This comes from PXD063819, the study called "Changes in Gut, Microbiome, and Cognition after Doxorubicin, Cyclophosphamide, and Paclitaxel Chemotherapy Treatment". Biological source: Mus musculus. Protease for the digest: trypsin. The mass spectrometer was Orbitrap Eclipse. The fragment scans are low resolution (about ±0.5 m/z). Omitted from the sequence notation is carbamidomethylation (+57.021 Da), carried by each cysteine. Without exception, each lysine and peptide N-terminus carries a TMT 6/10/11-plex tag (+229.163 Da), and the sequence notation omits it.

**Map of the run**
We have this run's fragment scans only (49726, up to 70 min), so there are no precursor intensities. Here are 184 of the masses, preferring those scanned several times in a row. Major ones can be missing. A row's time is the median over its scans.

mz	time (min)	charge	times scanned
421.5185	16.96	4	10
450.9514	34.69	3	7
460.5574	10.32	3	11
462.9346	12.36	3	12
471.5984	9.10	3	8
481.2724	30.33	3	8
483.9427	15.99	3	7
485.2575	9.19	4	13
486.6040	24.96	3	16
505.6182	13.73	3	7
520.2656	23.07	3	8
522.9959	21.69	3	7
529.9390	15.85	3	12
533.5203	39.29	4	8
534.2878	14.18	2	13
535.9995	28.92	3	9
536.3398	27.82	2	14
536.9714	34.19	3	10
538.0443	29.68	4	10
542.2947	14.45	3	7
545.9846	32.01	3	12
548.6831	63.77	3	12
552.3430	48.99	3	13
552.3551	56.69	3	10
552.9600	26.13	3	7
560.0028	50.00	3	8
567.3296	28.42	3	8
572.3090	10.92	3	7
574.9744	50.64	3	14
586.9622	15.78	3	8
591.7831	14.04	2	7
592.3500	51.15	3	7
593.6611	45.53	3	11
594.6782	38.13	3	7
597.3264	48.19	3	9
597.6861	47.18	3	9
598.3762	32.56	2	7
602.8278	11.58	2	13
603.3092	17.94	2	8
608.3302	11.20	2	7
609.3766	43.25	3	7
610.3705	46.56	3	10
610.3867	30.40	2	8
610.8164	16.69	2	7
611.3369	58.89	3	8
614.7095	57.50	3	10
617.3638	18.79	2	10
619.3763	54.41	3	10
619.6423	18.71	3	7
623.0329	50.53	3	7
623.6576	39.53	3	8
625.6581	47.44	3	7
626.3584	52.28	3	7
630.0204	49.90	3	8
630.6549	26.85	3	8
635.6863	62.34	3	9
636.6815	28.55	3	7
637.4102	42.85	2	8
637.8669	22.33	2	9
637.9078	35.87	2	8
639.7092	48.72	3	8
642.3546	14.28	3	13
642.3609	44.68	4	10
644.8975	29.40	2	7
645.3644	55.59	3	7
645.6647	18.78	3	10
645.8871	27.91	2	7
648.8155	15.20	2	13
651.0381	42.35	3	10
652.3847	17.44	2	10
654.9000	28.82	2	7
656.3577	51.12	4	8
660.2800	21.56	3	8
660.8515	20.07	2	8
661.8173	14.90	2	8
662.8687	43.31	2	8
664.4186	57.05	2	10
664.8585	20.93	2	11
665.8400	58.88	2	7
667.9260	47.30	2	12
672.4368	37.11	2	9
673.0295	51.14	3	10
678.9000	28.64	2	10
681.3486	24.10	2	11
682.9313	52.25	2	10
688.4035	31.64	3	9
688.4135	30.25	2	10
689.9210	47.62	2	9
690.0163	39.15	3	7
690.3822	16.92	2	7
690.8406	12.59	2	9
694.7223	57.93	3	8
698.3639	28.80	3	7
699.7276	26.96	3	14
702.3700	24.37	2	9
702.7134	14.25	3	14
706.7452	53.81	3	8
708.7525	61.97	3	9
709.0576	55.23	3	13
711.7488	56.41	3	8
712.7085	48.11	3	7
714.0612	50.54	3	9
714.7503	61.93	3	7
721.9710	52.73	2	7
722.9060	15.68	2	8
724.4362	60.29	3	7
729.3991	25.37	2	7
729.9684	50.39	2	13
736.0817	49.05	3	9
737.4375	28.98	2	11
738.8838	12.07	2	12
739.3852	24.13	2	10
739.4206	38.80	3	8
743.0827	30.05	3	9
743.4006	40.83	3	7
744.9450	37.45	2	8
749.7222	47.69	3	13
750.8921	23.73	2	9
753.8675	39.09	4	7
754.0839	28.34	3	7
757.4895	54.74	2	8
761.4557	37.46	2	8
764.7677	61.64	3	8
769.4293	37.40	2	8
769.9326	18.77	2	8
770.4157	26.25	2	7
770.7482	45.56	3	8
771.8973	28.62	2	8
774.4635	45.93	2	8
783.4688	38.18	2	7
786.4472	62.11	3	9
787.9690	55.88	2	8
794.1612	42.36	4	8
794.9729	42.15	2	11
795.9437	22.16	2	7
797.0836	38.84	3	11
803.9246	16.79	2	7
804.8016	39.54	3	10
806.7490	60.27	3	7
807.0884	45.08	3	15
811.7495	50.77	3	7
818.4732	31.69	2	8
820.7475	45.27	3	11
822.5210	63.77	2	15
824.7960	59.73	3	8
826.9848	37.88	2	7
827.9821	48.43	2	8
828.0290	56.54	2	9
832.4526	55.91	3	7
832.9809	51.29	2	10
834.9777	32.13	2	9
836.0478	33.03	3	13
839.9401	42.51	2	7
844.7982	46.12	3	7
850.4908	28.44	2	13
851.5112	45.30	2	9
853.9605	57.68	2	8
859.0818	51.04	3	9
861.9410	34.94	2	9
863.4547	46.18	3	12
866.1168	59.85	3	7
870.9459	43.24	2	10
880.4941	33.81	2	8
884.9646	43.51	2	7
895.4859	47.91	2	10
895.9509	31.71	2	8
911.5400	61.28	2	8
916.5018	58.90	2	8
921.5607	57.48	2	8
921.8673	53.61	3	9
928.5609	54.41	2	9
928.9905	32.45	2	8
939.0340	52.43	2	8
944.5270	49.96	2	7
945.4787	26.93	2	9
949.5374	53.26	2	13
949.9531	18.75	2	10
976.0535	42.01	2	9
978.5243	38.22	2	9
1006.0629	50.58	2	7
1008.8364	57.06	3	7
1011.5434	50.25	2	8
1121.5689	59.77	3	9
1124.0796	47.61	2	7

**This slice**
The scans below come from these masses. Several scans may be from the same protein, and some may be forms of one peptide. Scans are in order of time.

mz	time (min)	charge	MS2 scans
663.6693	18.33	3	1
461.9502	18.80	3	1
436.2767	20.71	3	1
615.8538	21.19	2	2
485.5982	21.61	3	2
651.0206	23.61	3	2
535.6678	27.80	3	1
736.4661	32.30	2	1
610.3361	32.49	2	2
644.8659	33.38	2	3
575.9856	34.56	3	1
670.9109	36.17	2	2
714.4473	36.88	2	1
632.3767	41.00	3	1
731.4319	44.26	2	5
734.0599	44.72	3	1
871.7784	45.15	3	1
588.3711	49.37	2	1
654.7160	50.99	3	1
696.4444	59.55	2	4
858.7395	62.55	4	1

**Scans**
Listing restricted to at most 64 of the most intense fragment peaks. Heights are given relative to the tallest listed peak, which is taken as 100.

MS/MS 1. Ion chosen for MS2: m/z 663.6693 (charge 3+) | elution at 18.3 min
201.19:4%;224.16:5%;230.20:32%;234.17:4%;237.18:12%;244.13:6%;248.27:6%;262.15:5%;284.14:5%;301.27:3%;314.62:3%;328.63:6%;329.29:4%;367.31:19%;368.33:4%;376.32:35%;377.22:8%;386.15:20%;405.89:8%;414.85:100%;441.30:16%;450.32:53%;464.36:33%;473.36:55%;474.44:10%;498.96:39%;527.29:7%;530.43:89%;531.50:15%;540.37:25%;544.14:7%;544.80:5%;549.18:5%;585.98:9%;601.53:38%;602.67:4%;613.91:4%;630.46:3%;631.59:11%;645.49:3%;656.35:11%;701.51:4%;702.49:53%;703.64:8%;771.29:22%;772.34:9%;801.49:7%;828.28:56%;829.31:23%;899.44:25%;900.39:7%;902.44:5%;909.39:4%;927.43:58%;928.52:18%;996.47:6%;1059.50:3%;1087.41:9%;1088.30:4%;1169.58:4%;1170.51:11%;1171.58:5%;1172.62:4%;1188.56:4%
Fragment matches: 414.85 = b(5)²⁺, 530.43 = y(3), 927.43 = b(6), 828.28 = b(5), 473.36 = y(2), 702.49 = y(5), 601.53 = y(4), 376.32 = y(1), 464.36 = b(6)²⁺, 899.44 = a(6), 829.31 = b(5) 13C, 771.29 = b(4), 386.15 = b(4)²⁺, 367.31 = b(1), 928.52 = b(6) 13C, 531.50 = y(3) 13C, 237.18 = y(2)²⁺, 656.35 = b(3), 1170.51 = b(8)-H2O, 474.44 = y(2) 13C, 585.98 = b(8)-H2O²⁺, 1087.41 = b(7), 772.34 = b(4) 13C, 703.64 = y(5) 13C, 377.22 = y(1) 13C, 527.29 = b(2), 801.49 = y(6), 1171.58 = b(8)-H2O 13C, 902.44 = y(7), 602.67 = y(4) 13C, 1188.56 = b(8), 1088.30 = b(7) 13C, 909.39 = b(6)-H2O, 368.33 = b(1) 13C, 301.27 = y(4)²⁺
Leading candidate: HCEDGVCTVTAGPK [confident, 99%]

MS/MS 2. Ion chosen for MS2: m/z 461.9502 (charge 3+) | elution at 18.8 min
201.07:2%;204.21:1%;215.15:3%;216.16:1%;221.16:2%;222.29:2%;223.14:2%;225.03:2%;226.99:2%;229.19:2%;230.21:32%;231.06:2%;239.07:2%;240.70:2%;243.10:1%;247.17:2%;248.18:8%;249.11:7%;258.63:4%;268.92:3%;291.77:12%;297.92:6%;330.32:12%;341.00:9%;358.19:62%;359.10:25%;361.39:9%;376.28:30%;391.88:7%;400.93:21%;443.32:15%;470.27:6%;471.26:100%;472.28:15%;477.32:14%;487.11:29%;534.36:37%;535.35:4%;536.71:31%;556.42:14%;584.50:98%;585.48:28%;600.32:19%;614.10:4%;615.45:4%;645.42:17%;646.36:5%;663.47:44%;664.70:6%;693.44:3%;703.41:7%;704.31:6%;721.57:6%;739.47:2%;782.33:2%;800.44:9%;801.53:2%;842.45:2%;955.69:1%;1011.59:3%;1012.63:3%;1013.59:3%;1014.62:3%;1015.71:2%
Fragment matches: 471.26 = b(2), 584.50 = b(3), 358.19 = b(1), 663.47 = y(4), 376.28 = y(1), 585.48 = b(3) 13C, 400.93 = y(5)²⁺, 645.42 = y(4)-H2O, 472.28 = b(2) 13C, 443.32 = a(2), 556.42 = a(3), 330.32 = a(1), 361.39 = b(4)²⁺, 800.44 = y(5), 703.41 = b(4)-H2O, 721.57 = b(4), 801.53 = y(5) 13C
Leading candidate: QLLHSEAK [confident, 98%]

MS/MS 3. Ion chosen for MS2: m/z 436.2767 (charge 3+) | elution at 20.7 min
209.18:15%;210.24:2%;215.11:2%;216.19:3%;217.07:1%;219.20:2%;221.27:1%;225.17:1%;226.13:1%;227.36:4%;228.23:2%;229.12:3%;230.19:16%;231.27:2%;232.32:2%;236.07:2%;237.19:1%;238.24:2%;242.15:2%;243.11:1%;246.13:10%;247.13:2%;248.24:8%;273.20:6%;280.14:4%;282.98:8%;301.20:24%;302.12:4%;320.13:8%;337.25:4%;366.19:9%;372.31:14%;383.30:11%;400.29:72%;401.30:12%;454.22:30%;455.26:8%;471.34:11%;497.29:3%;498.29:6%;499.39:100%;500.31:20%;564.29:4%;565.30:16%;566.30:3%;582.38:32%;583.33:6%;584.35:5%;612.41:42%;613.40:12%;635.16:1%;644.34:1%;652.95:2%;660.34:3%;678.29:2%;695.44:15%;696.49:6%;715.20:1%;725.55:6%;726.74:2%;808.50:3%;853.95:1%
Fragment matches: 499.39 = b(3), 400.29 = b(2), 612.41 = b(4), 582.38 = y(5), 454.22 = y(4), 301.20 = b(1), 500.31 = b(3) 13C, 565.30 = y(5)-NH3, 695.44 = y(6), 372.31 = a(2), 613.40 = b(4) 13C, 401.30 = b(2) 13C, 471.34 = a(3), 383.30 = y(3), 246.13 = y(2), 366.19 = y(3)-NH3, 455.26 = y(4) 13C, 583.33 = y(5) 13C, 273.20 = a(1), 725.55 = b(5), 696.49 = y(6) 13C, 808.50 = y(7), 566.30 = y(5)-NH3 13C, 229.12 = y(2)-NH3, 726.74 = b(5) 13C
Leading candidate: AVVIIQAHAR [confident, 99%]

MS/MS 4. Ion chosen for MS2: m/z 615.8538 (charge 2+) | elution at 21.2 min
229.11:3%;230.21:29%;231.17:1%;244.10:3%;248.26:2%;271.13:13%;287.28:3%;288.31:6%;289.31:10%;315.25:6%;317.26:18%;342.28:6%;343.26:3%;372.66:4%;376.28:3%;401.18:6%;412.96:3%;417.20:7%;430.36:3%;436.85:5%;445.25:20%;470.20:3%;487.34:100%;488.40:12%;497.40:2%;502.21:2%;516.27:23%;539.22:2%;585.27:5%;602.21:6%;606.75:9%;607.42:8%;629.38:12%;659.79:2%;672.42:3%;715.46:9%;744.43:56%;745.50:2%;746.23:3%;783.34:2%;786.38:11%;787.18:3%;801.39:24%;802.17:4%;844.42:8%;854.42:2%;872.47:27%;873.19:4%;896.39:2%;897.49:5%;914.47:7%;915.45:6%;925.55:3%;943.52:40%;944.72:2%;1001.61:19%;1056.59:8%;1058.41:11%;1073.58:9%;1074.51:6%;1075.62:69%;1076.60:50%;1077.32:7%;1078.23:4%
Fragment matches: 487.34 = y(5), 744.43 = b(5), 943.52 = b(8), 872.47 = b(7), 801.39 = b(6), 516.27 = b(3), 445.25 = b(2), 317.26 = b(1), 271.13 = y(2)-NH3, 629.38 = b(4), 786.38 = y(8), 289.31 = a(1), 715.46 = y(7), 606.75 = p-H2O²⁺, 1056.59 = b(9), 417.20 = a(2), 914.47 = y(9), 288.31 = y(2), 342.28 = y(3)-NH3, 897.49 = y(9)-NH3, 585.27 = y(6)-NH3, 430.36 = y(4), 470.20 = y(5)-NH3, 925.55 = b(8)-H2O, 944.72 = b(8) 13C, 854.42 = b(7)-H2O, 745.50 = b(5) 13C, 783.34 = b(6)-H2O
Leading candidate: SQALDGAAIR [confident, 99%]

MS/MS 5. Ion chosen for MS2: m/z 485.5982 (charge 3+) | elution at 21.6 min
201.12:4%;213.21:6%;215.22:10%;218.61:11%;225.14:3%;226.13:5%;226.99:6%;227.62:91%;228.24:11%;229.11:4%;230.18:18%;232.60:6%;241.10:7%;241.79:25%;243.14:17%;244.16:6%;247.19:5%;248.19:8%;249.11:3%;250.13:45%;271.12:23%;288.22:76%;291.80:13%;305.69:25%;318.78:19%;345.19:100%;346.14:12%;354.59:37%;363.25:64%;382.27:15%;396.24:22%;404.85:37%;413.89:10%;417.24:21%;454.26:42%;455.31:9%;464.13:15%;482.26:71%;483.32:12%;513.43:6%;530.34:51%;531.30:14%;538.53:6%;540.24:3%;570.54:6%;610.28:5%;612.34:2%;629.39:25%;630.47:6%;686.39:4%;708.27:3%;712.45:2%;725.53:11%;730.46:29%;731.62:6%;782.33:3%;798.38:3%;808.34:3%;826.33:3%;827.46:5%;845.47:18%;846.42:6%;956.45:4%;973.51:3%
Fragment matches: 345.19 = b(1), 288.22 = y(2), 482.26 = b(2), 363.25 = b(4)²⁺, 530.34 = y(4), 454.26 = a(2), 404.85 = b(5)-H2O²⁺, 730.46 = y(6), 241.79 = b(2)²⁺, 629.39 = y(5), 305.69 = b(3)²⁺, 271.12 = y(2)-NH3, 417.24 = y(3), 845.47 = y(7), 531.30 = y(4) 13C, 483.32 = b(2) 13C, 413.89 = b(5)²⁺, 846.42 = y(7) 13C, 731.62 = y(6) 13C, 630.47 = y(5) 13C, 610.28 = b(3), 827.46 = y(7)-H2O, 808.34 = b(5)-H2O, 826.33 = b(5), 973.51 = y(8), 708.27 = b(4)-NH3, 712.45 = y(6)-H2O, 612.34 = y(5)-NH3
Leading candidate: DHQDTVLEIR [confident, 99%]

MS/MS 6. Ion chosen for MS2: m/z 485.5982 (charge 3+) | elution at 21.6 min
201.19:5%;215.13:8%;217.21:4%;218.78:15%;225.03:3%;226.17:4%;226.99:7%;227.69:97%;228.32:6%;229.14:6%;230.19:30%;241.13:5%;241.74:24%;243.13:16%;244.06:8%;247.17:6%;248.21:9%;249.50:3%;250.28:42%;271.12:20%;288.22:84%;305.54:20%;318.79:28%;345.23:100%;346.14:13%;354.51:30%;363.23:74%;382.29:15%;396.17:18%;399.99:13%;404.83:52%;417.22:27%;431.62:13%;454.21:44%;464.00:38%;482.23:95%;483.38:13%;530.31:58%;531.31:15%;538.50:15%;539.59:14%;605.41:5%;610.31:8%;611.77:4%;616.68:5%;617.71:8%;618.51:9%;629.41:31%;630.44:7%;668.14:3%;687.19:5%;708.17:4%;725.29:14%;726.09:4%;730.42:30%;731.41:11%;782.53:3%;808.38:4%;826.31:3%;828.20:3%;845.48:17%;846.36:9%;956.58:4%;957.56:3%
The same precursor as scan 5 and at about the same time. The peaks in common include scan 5's b(4)²⁺, b(5), y(2), y(3), y(4), y(5), y(6) and y(7).
Fragment matches: 345.23 = b(1), 482.23 = b(2), 288.22 = y(2), 363.23 = b(4)²⁺, 530.31 = y(4), 404.83 = b(5)-H2O²⁺, 454.21 = a(2), 629.41 = y(5), 730.42 = y(6), 417.22 = y(3), 241.74 = b(2)²⁺, 271.12 = y(2)-NH3, 845.48 = y(7), 531.31 = y(4) 13C, 725.29 = b(4), 483.38 = b(2) 13C, 731.41 = y(6) 13C, 846.36 = y(7) 13C, 610.31 = b(3), 630.44 = y(5) 13C, 808.38 = b(5)-H2O, 726.09 = b(4) 13C, 826.31 = b(5)
Leading candidate: DHQDTVLEIR [confident, 99%]

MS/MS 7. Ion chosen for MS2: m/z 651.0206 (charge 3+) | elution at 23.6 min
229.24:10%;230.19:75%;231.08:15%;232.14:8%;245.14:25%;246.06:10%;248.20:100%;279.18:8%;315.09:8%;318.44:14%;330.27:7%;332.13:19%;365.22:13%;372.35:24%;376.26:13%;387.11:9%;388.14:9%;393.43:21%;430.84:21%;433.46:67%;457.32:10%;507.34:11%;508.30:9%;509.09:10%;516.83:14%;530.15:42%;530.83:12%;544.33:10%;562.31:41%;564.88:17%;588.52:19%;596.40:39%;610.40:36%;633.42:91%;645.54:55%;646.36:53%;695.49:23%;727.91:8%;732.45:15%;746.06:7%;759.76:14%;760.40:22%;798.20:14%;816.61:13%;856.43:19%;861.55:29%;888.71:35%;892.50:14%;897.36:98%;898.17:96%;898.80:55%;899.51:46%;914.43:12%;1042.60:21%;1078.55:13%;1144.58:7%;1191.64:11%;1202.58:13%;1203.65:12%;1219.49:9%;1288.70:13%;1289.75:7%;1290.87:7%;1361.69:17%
Fragment matches: 633.42 = y(4), 433.46 = y(2), 530.15 = b(7)²⁺, 562.31 = y(3), 596.40 = y(9)²⁺, 610.40 = b(8)²⁺, 695.49 = b(10)²⁺, 760.40 = b(4), 393.43 = b(1), 856.43 = b(5)-NH3, 332.13 = b(3)²⁺, 732.45 = y(5), 759.76 = b(11)²⁺, 892.50 = y(6), 365.22 = a(1), 1078.55 = y(8), 1288.70 = y(10), 376.26 = y(1), 507.34 = b(2), 1191.64 = y(9), 544.33 = y(3)-H2O, 1219.49 = b(8), 1289.75 = y(10) 13C
Leading candidate: YNRPLGECVAEGK [confident, 99%]

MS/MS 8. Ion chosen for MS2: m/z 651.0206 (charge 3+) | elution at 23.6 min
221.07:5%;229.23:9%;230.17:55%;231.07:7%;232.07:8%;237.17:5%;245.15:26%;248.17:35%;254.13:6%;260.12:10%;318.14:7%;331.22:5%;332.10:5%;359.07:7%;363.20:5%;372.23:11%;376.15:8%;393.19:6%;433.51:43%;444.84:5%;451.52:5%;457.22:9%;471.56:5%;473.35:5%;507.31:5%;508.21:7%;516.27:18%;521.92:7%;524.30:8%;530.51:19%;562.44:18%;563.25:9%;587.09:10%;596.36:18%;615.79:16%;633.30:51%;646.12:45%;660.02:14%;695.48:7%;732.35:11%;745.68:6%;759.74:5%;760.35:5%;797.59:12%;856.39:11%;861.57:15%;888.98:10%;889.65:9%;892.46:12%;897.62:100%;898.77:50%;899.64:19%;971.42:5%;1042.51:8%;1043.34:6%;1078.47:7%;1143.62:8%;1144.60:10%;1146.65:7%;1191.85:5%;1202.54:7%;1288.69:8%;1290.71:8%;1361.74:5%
The same precursor as scan 7 and at about the same time. The peaks in common include scan 7's y(2), y(3), y(4), y(5), y(6), y(8), y(9)²⁺ and y(10).
Fragment matches: 633.30 = y(4), 433.51 = y(2), 530.51 = b(7)²⁺, 562.44 = y(3), 596.36 = y(9)²⁺, 660.02 = b(9)²⁺, 892.46 = y(6), 732.35 = y(5), 856.39 = b(5)-NH3, 457.22 = b(6)-NH3²⁺ or b(6)-H2O²⁺, 376.15 = y(1), 1288.69 = y(10), 1042.51 = b(7)-NH3, 695.48 = b(10)²⁺, 1078.47 = y(8), 1202.54 = b(8)-NH3, 1043.34 = b(7)-NH3 13C, 393.19 = b(1), 507.31 = b(2), 760.35 = b(4)
Leading candidate: YNRPLGECVAEGK [confident, 99%]

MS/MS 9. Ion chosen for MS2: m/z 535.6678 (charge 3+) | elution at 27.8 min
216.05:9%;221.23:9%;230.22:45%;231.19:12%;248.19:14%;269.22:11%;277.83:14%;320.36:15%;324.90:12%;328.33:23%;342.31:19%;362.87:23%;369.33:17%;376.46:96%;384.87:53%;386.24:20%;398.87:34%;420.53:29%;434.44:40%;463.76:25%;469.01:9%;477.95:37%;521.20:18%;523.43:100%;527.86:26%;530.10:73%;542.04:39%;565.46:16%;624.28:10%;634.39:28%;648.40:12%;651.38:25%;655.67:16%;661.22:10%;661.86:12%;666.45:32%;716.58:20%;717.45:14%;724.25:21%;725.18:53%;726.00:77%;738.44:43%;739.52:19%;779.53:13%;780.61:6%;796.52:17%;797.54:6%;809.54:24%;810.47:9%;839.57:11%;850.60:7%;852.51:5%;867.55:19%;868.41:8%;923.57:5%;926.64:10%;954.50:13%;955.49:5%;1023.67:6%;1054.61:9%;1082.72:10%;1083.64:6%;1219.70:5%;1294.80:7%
Fragment matches: 523.43 = y(2), 376.46 = y(1), 738.44 = y(4), 434.44 = b(6)²⁺, 542.04 = b(8)²⁺, 477.95 = b(7)²⁺, 398.87 = b(5)²⁺, 666.45 = b(4)-NH3, 634.39 = y(3)-NH3, 651.38 = y(3), 809.54 = y(5), 386.24 = b(1), 867.55 = b(6), 739.52 = y(4) 13C, 342.31 = b(4)²⁺, 796.52 = b(5), 565.46 = b(3)-NH3, 954.50 = b(7), 779.53 = b(5)-NH3, 1082.72 = b(8), 469.01 = b(7)-H2O²⁺, 810.47 = y(5) 13C, 868.41 = b(6) 13C, 850.60 = b(6)-NH3, 1023.67 = y(7), 780.61 = b(5)-NH3 13C, 797.54 = b(5) 13C, 1083.64 = b(8) 13C, 955.49 = b(7) 13C, 1219.70 = y(9)
Leading candidate: RPVTLASQFK [confident, 99%]

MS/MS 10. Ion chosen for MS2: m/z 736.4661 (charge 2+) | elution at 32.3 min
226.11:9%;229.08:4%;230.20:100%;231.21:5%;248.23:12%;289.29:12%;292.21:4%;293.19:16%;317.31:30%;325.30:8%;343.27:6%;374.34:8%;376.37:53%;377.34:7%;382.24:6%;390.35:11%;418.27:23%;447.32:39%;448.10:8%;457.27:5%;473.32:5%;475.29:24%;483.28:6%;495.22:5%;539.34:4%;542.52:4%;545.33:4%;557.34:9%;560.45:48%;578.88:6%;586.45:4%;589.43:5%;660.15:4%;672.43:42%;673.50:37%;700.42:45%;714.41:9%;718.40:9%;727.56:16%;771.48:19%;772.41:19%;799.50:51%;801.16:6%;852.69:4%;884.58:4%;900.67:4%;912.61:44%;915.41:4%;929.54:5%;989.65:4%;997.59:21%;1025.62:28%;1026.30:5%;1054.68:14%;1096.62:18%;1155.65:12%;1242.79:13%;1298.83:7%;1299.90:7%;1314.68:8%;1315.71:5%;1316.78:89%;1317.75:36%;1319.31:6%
Fragment matches: 376.37 = y(1), 799.50 = b(6), 560.45 = y(3), 700.42 = b(5), 912.61 = b(7), 447.32 = y(2) or a(3), 673.50 = y(4), 317.31 = b(1), 1025.62 = b(8), 475.29 = b(3), 418.27 = b(2), 997.59 = y(7), 771.48 = a(6), 1096.62 = b(9), 727.56 = p-H2O²⁺, 1054.68 = y(8), 1155.65 = y(9), 289.29 = a(1), 390.35 = a(2), 377.34 = y(1) 13C, 457.27 = b(3)-H2O, 900.67 = y(6), 884.58 = a(7), 542.52 = y(3)-H2O
Leading candidate: STGPQVILAK [confident, 99%]

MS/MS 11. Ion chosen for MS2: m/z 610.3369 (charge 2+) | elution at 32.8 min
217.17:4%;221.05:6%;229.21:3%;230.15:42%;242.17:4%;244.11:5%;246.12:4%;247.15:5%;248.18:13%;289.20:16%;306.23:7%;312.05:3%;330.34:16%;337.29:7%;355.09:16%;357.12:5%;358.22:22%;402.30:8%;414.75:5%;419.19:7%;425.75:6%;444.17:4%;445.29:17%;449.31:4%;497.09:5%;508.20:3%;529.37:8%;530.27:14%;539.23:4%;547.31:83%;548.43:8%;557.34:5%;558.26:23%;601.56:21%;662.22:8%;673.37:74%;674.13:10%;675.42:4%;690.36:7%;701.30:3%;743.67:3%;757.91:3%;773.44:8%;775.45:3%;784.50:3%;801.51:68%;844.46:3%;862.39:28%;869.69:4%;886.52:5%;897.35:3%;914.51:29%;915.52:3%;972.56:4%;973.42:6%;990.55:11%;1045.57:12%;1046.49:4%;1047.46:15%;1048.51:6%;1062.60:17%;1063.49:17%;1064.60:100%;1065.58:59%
Fragment matches: 547.31 = y(4), 673.37 = b(4), 801.51 = b(5), 914.51 = b(6), 862.39 = y(7), 558.26 = b(3), 358.22 = b(1), 601.56 = p-H2O²⁺, 445.29 = b(2), 289.20 = y(2)-NH3, 330.34 = a(1), 530.27 = a(3) or y(4)-NH3, 1045.57 = b(7), 662.22 = y(5), 548.43 = y(4) 13C, 402.30 = y(3)-NH3, 773.44 = a(5), 419.19 = y(3), 306.23 = y(2), 886.52 = a(6), 1046.49 = b(7) 13C, 775.45 = y(6), 844.46 = y(7)-H2O, 915.52 = b(6) 13C
Leading candidate: QSLDQLMR [confident, 99%]

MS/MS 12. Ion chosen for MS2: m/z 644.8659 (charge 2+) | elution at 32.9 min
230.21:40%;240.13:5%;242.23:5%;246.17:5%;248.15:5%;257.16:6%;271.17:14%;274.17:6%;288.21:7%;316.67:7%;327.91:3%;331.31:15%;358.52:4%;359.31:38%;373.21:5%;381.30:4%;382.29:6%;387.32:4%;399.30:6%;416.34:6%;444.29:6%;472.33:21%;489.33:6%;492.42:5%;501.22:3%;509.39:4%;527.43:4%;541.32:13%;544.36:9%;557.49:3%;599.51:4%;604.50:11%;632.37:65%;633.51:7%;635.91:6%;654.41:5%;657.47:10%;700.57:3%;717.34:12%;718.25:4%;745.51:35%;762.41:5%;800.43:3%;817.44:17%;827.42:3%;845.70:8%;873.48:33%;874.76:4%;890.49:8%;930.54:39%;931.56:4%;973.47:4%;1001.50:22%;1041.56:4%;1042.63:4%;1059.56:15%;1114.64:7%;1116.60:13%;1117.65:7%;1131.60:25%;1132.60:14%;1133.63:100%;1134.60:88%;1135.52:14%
Fragment matches: 632.37 = b(3), 930.54 = y(7), 359.31 = b(1), 745.51 = b(4), 873.48 = b(5), 1001.50 = b(6), 472.33 = b(2), 817.44 = y(6), 331.31 = a(1), 271.17 = y(2)-NH3, 604.50 = a(3), 657.47 = y(5), 544.36 = y(4), 1114.64 = b(7), 633.51 = b(3) 13C, 288.21 = y(2), 635.91 = p-H2O²⁺, 416.34 = y(3), 444.29 = a(2), 399.30 = y(3)-NH3, 527.43 = y(4)-NH3, 931.56 = y(7) 13C, 800.43 = y(6)-NH3
Leading candidate: ELCIQQLR [confident, 99%]

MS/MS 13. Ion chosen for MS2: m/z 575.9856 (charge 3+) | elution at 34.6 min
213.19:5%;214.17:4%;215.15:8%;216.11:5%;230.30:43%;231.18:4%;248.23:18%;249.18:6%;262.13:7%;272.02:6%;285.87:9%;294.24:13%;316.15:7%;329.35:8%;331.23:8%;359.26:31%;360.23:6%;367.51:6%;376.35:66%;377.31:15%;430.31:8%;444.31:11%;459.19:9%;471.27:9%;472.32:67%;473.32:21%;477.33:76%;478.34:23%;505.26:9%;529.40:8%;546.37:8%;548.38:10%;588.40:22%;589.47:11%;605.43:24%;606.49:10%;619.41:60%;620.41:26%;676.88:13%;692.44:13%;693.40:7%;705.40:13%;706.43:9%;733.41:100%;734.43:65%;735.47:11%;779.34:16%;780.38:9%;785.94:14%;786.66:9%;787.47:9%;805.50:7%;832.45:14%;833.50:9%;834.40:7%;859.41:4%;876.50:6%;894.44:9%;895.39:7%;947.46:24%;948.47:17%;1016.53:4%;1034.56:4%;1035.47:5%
Fragment matches: 733.41 = b(4), 477.33 = y(2), 472.32 = b(2), 376.35 = y(1), 619.41 = b(3), 359.26 = b(1), 620.41 = b(3) 13C, 947.46 = b(6), 605.43 = y(3), 478.34 = y(2) 13C, 588.40 = y(3)-NH3, 473.32 = b(2) 13C, 948.47 = b(6) 13C, 779.34 = y(5), 377.31 = y(1) 13C, 832.45 = b(5), 692.44 = y(4), 705.40 = a(4), 444.31 = a(2), 589.47 = y(3)-NH3 13C, 606.49 = y(3) 13C, 780.38 = y(5) 13C, 894.44 = y(6), 833.50 = b(5) 13C, 331.23 = a(1), 693.40 = y(4) 13C, 360.23 = b(1) 13C, 876.50 = y(6)-H2O, 1034.56 = b(7), 1016.53 = b(7)-H2O
Leading candidate: EIFNVDSSQTK [confident, 99%]

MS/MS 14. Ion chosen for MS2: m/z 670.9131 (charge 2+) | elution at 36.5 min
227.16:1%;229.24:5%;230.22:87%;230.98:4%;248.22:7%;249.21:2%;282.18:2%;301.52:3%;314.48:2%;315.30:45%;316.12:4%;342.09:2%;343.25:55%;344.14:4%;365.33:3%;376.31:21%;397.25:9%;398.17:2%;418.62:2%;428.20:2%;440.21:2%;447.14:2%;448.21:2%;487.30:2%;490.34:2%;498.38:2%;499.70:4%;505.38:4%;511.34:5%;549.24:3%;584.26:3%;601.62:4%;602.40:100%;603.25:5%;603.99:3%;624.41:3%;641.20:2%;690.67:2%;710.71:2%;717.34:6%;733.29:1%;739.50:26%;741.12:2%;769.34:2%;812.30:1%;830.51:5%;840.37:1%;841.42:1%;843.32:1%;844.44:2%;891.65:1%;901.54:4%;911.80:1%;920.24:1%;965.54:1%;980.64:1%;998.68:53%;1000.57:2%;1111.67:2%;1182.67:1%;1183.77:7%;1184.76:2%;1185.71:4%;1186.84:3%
Fragment matches: 602.40 = y(3), 343.25 = b(1), 998.68 = y(7), 315.30 = a(1), 739.50 = b(5), 376.31 = y(1), 717.34 = y(4), 511.34 = b(3), 830.51 = y(5), 603.25 = y(3) 13C, 901.54 = y(6), 505.38 = y(2), 624.41 = b(4), 965.54 = b(7)
Leading candidate: IPALDPEK [confident, 99%]

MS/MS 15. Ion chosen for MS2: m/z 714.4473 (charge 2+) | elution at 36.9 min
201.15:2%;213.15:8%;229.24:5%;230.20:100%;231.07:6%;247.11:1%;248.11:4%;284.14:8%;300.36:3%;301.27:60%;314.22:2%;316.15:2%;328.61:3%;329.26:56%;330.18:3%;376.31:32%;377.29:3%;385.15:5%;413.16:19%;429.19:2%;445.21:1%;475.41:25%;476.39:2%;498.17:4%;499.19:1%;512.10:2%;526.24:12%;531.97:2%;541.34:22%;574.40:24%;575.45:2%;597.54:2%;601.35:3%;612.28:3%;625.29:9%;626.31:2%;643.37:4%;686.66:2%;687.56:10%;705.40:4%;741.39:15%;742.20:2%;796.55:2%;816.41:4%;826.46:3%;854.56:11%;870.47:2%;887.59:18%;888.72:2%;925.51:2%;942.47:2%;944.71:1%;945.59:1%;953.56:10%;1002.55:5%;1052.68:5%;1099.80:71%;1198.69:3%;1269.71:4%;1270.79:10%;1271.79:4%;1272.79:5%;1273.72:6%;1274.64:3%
Fragment matches: 1099.80 = y(8), 301.27 = a(1), 329.26 = b(1), 376.31 = y(1), 475.41 = y(2), 574.40 = y(3), 541.34 = b(3), 887.59 = y(6), 741.39 = b(5), 854.56 = b(6), 953.56 = b(7), 687.56 = y(4), 1052.68 = b(8), 1002.55 = y(7), 816.41 = y(5), 705.40 = p-H2O²⁺, 612.28 = b(4), 826.46 = a(6), 377.29 = y(1) 13C, 742.20 = b(5) 13C, 575.45 = y(3) 13C, 476.39 = y(2) 13C, 888.72 = y(6) 13C
Leading candidate: VPDAEIVVK [confident, 99%]

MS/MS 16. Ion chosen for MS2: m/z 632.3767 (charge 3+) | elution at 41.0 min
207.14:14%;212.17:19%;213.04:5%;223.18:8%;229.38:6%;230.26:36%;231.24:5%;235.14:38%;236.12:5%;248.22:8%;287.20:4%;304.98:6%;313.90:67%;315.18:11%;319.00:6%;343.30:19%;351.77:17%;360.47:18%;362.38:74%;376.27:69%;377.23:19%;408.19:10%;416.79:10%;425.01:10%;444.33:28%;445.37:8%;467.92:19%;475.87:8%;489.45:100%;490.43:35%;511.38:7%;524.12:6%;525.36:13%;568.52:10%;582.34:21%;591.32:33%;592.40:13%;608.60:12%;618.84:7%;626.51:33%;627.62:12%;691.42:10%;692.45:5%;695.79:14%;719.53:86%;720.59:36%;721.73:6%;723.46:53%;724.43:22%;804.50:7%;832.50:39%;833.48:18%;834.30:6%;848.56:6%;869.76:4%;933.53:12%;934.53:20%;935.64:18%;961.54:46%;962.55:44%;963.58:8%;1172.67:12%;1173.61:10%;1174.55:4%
Fragment matches: 489.45 = y(2), 719.53 = b(4), 362.38 = y(4)²⁺, 376.27 = y(1), 313.90 = y(3)²⁺, 723.46 = y(4), 961.54 = b(6), 832.50 = b(5), 720.59 = b(4) 13C, 490.43 = y(2) 13C, 591.32 = b(3), 444.33 = b(2), 724.43 = y(4) 13C, 934.53 = y(6), 377.23 = y(1) 13C, 467.92 = y(6)²⁺, 343.30 = b(1), 360.47 = b(4)²⁺, 833.48 = b(5) 13C, 592.40 = b(3) 13C, 1172.67 = b(8), 315.18 = a(1), 691.42 = a(4), 1173.61 = b(8) 13C, 416.79 = b(5)²⁺, 445.37 = b(2) 13C, 804.50 = a(5)
Leading candidate: LTFQLEPNPHIK [confident, 99%]

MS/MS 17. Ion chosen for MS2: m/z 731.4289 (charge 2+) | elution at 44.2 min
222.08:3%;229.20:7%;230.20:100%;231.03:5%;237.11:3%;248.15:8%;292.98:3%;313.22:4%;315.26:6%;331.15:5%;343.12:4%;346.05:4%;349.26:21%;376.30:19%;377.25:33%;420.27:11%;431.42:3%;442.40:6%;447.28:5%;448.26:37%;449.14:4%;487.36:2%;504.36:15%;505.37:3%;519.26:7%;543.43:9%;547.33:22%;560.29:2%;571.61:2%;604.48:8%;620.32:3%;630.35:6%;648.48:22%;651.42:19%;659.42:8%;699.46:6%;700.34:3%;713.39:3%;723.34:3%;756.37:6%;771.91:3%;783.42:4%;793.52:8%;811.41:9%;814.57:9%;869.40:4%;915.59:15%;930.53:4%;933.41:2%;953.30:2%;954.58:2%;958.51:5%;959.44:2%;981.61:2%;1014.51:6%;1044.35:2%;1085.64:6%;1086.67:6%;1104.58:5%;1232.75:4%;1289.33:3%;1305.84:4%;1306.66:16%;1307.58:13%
Fragment matches: 448.26 = b(2), 377.25 = b(1), 547.33 = b(3), 648.48 = b(4), 349.26 = a(1), 376.30 = y(1), 651.42 = y(3), 504.36 = y(2), 915.59 = y(5), 420.27 = a(2), 811.41 = b(5), 814.57 = y(4), 543.43 = y(7)²⁺, 793.52 = b(5)-H2O, 630.35 = b(4)-H2O, 1086.67 = b(7), 1085.64 = y(7), 1014.51 = y(6), 958.51 = b(6), 449.14 = b(2) 13C, 930.53 = a(6), 505.37 = y(2) 13C, 487.36 = y(2)-NH3, 959.44 = b(6) 13C
Leading candidate: FAVTYFQK [confident, 99%]

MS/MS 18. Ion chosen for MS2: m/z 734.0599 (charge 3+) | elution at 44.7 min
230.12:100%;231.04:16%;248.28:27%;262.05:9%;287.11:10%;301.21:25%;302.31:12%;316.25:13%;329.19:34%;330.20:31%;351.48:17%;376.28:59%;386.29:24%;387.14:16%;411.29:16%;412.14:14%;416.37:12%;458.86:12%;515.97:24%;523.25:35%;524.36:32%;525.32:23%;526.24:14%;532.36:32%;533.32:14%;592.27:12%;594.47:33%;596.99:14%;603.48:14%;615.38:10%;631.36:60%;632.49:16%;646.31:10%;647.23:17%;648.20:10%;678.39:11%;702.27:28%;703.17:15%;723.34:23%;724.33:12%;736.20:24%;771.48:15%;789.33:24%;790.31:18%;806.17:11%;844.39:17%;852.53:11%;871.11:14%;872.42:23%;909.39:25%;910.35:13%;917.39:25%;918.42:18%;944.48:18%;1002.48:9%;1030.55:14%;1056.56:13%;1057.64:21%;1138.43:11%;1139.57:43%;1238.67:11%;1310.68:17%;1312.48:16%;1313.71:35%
Fragment matches: 631.36 = b(4), 376.28 = y(1), 523.25 = y(2), 594.47 = y(3), 532.36 = b(3), 702.27 = b(5), 917.39 = b(7), 909.39 = y(6), 515.97 = b(8)²⁺, 789.33 = b(6), 723.34 = y(4), 918.42 = b(7) 13C, 632.49 = b(4) 13C, 703.17 = b(5) 13C, 533.32 = b(3) 13C, 1030.55 = b(8), 1056.56 = y(7), 910.35 = y(6) 13C, 724.33 = y(4) 13C, 852.53 = y(5), 646.31 = b(10)²⁺, 262.05 = y(2)²⁺
Leading candidate: SSQVASQLNFGEEAFK [confident, 99%]

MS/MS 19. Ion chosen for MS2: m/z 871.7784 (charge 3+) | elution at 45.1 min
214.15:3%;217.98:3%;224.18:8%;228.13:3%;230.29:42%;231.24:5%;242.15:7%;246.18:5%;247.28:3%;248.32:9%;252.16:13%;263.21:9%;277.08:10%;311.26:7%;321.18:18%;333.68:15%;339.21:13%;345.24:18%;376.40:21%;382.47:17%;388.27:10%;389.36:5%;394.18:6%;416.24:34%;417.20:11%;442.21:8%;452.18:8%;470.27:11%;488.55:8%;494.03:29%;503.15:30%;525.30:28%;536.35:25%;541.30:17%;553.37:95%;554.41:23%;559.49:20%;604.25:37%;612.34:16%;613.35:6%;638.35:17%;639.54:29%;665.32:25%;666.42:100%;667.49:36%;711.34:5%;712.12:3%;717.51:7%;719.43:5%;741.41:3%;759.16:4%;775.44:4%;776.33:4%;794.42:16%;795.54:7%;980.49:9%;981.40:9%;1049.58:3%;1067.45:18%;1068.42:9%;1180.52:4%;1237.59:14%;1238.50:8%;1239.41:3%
Fragment matches: 666.42 = b(4), 553.37 = b(3), 604.25 = b(10)²⁺, 667.49 = b(4) 13C, 416.24 = b(2), 503.15 = b(8)²⁺, 639.54 = b(11)²⁺, 525.30 = a(3), 536.35 = y(2), 665.32 = y(3), 554.41 = b(3) 13C, 376.40 = y(1), 345.24 = b(1), 1067.45 = y(6), 382.47 = b(5)²⁺, 794.42 = y(4), 1237.59 = y(8), 417.20 = b(2) 13C, 277.08 = b(3)²⁺, 388.27 = a(2), 980.49 = y(5), 1068.42 = y(6) 13C, 1238.50 = y(8) 13C, 717.51 = b(13)²⁺, 795.54 = y(4) 13C, 1180.52 = y(7), 1049.58 = y(6)-H2O
Leading candidate: DAHLPPGSMAAVGLSWEECK [confident, 99%]

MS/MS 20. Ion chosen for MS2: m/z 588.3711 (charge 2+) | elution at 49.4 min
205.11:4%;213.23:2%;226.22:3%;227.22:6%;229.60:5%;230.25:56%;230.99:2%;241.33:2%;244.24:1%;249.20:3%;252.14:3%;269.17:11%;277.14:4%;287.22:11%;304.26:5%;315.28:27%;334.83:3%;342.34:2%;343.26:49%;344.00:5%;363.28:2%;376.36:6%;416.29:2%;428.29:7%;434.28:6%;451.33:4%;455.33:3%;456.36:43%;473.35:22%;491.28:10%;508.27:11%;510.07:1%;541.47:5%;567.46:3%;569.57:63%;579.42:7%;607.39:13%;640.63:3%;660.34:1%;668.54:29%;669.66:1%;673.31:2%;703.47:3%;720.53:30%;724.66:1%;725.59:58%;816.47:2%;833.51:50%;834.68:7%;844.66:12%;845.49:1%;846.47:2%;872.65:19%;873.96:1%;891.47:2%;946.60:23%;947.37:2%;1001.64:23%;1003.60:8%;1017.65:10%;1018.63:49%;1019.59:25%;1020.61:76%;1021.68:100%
Fragment matches: 569.57 = b(3), 725.59 = b(5), 833.51 = y(7), 343.26 = b(1), 456.36 = b(2), 720.53 = y(6), 668.54 = b(4), 315.28 = a(1), 1001.64 = b(7), 872.65 = b(6), 607.39 = y(5), 844.66 = a(6), 287.22 = y(2)-NH3, 508.27 = y(4), 491.28 = y(4)-NH3, 579.42 = p-H2O²⁺, 428.29 = a(2), 834.68 = y(7) 13C, 434.28 = y(3)-NH3, 541.47 = a(3), 451.33 = y(3), 703.47 = y(6)-NH3, 640.63 = a(4), 669.66 = b(4) 13C
Leading candidate: LILVGFER [confident, 99%]

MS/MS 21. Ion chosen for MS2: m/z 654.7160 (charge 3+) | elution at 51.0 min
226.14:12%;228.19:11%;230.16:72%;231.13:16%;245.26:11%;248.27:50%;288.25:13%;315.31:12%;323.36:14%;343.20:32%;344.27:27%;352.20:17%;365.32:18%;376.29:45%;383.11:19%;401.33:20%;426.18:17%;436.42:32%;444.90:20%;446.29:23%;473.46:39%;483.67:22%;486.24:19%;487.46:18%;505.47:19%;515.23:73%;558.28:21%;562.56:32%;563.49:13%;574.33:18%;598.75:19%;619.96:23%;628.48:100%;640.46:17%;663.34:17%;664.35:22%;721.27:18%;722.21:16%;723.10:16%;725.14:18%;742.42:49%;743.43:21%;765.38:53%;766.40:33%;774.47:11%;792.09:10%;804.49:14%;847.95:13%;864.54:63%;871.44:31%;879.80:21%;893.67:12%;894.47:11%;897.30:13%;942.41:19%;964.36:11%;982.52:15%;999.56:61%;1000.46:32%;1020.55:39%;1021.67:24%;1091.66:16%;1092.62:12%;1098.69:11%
Fragment matches: 628.48 = y(5), 515.23 = b(3), 864.54 = y(7), 999.56 = b(8), 765.38 = y(6), 742.42 = b(5), 1020.55 = y(9), 766.40 = y(6) 13C, 1000.46 = b(8) 13C, 343.20 = b(1), 871.44 = b(6), 1021.67 = y(9) 13C, 743.43 = b(5) 13C, 401.33 = y(3), 942.41 = b(7), 1091.66 = y(10), 288.25 = y(2), 1092.62 = y(10) 13C, 1098.69 = b(9)
Leading candidate: LGDLNEAGVVHNLLIR [confident, 99%]

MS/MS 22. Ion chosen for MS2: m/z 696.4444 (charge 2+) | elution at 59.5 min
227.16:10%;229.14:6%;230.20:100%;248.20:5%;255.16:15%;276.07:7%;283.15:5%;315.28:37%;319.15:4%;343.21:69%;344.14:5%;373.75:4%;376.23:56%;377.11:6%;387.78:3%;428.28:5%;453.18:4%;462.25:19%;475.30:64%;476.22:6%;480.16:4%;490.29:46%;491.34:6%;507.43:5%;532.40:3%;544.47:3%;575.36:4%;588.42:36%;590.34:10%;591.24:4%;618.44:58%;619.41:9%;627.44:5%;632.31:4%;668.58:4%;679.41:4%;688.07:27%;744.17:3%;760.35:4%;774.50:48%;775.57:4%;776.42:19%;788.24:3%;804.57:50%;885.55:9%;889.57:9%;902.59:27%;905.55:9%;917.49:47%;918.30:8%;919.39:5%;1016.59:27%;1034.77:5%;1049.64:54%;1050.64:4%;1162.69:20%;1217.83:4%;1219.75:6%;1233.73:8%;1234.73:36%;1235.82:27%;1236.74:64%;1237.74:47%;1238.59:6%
Fragment matches: 343.21 = b(1), 475.30 = y(2), 618.44 = b(3), 376.23 = y(1), 1049.64 = y(6), 804.57 = b(4), 774.50 = y(4), 917.49 = b(5), 490.29 = b(2), 315.28 = a(1), 588.42 = y(3), 902.59 = y(5), 1016.59 = b(6), 462.25 = a(2), 776.42 = a(4), 590.34 = a(3), 889.57 = a(5), 619.41 = b(3) 13C, 885.55 = y(5)-NH3, 918.30 = b(5) 13C, 476.22 = y(2) 13C, 491.34 = b(2) 13C, 377.11 = y(1) 13C, 1050.64 = y(6) 13C, 775.57 = y(4) 13C, 387.78 = y(4)²⁺
Leading candidate: LFQWIVK [confident, 99%]

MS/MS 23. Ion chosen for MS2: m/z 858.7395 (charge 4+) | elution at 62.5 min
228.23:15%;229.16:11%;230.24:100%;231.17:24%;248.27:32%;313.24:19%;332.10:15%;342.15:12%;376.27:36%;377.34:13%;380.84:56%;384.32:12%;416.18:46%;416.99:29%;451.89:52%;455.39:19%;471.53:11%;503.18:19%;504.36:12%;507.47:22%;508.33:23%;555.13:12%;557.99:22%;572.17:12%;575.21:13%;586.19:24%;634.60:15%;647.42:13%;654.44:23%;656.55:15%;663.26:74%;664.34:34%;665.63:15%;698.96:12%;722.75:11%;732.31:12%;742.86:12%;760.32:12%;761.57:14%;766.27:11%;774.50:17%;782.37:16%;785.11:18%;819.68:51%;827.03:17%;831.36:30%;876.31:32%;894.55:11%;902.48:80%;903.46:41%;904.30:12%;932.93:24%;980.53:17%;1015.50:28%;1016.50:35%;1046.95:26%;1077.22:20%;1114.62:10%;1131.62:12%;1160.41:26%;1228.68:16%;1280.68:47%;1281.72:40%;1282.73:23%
Fragment matches: 902.48 = b(7), 663.26 = b(4), 380.84 = b(5)²⁺, 451.89 = b(7)²⁺, 819.68 = y(10)²⁺, 1280.68 = y(9), 416.18 = b(6)²⁺, 903.46 = b(7) 13C, 1281.72 = y(9) 13C, 376.27 = y(1), 664.34 = b(4) 13C, 876.31 = y(11)²⁺, 831.36 = b(6), 1015.50 = b(8), 654.44 = y(3), 503.18 = b(3), 785.11 = b(14)²⁺, 782.37 = y(4), 1228.68 = b(11), 760.32 = b(5), 732.31 = a(5), 1114.62 = b(9)
Leading candidate: SGECPAALVGGINLLLKPNTSVQFMK [confident, 99%]

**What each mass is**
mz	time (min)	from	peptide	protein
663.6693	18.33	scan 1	HCEDGVCTVTAGPK	Nfkb1
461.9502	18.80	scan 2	QLLHSEAK	Erbb3
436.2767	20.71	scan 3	AVVIIQAHAR	Myo7b
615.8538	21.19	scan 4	SQALDGAAIR	Myo7b
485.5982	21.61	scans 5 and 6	DHQDTVLEIR	Myo7b
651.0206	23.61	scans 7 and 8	YNRPLGECVAEGK	Erbb3
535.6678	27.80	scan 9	RPVTLASQFK	Myo7b
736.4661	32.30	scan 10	STGPQVILAK	Myo7b
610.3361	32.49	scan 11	QSLDQLMR	Myo7b
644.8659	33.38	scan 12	ELCIQQLR	Myo7b
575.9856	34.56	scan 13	EIFNVDSSQTK	Myo7b
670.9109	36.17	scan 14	IPALDPEK	Erbb3
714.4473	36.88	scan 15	VPDAEIVVK	Erbb3
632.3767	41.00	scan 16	LTFQLEPNPHIK	Erbb3
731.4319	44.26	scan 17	FAVTYFQK	Myo7b
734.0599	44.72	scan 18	SSQVASQLNFGEEAFK	Myo7b
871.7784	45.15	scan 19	DAHLPPGSMAAVGLSWEECK	Fasn
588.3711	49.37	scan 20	LILVGFER	Myo7b
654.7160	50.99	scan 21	LGDLNEAGVVHNLLIR	Myo7b
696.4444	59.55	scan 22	LFQWIVK	Myo7b
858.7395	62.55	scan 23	SGECPAALVGGINLLLKPNTSVQFMK	Fasn

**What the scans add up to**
- Scans 2, 7, 8, 14, 15 and 16: 5 peptides of Receptor tyrosine-protein kinase erbB-3 (Erbb3, Q61526). These scans cover residues 169-177, 268-279, 376-383, 486-498 and 863-870 of its 1339 residues.
- Scans 3, 4, 5, 6, 9, 10, 11, 12, 13, 17, 18, 20, 21 and 22: 13 peptides of Unconventional myosin-VIIb (Myo7b, Q99MZ6). These scans cover residues 73-88, 406-412, 591-601, 625-642, 669-676, 749-758, 760-769, 808-815, 858-867, 880-889, 976-983 and 1059-1074 of its 2113 residues.
- Scans 19 and 23: 2 peptides of Fatty acid synthase (Fasn, P19096). These scans cover residues 177-202 and 612-631 of its 2504 residues.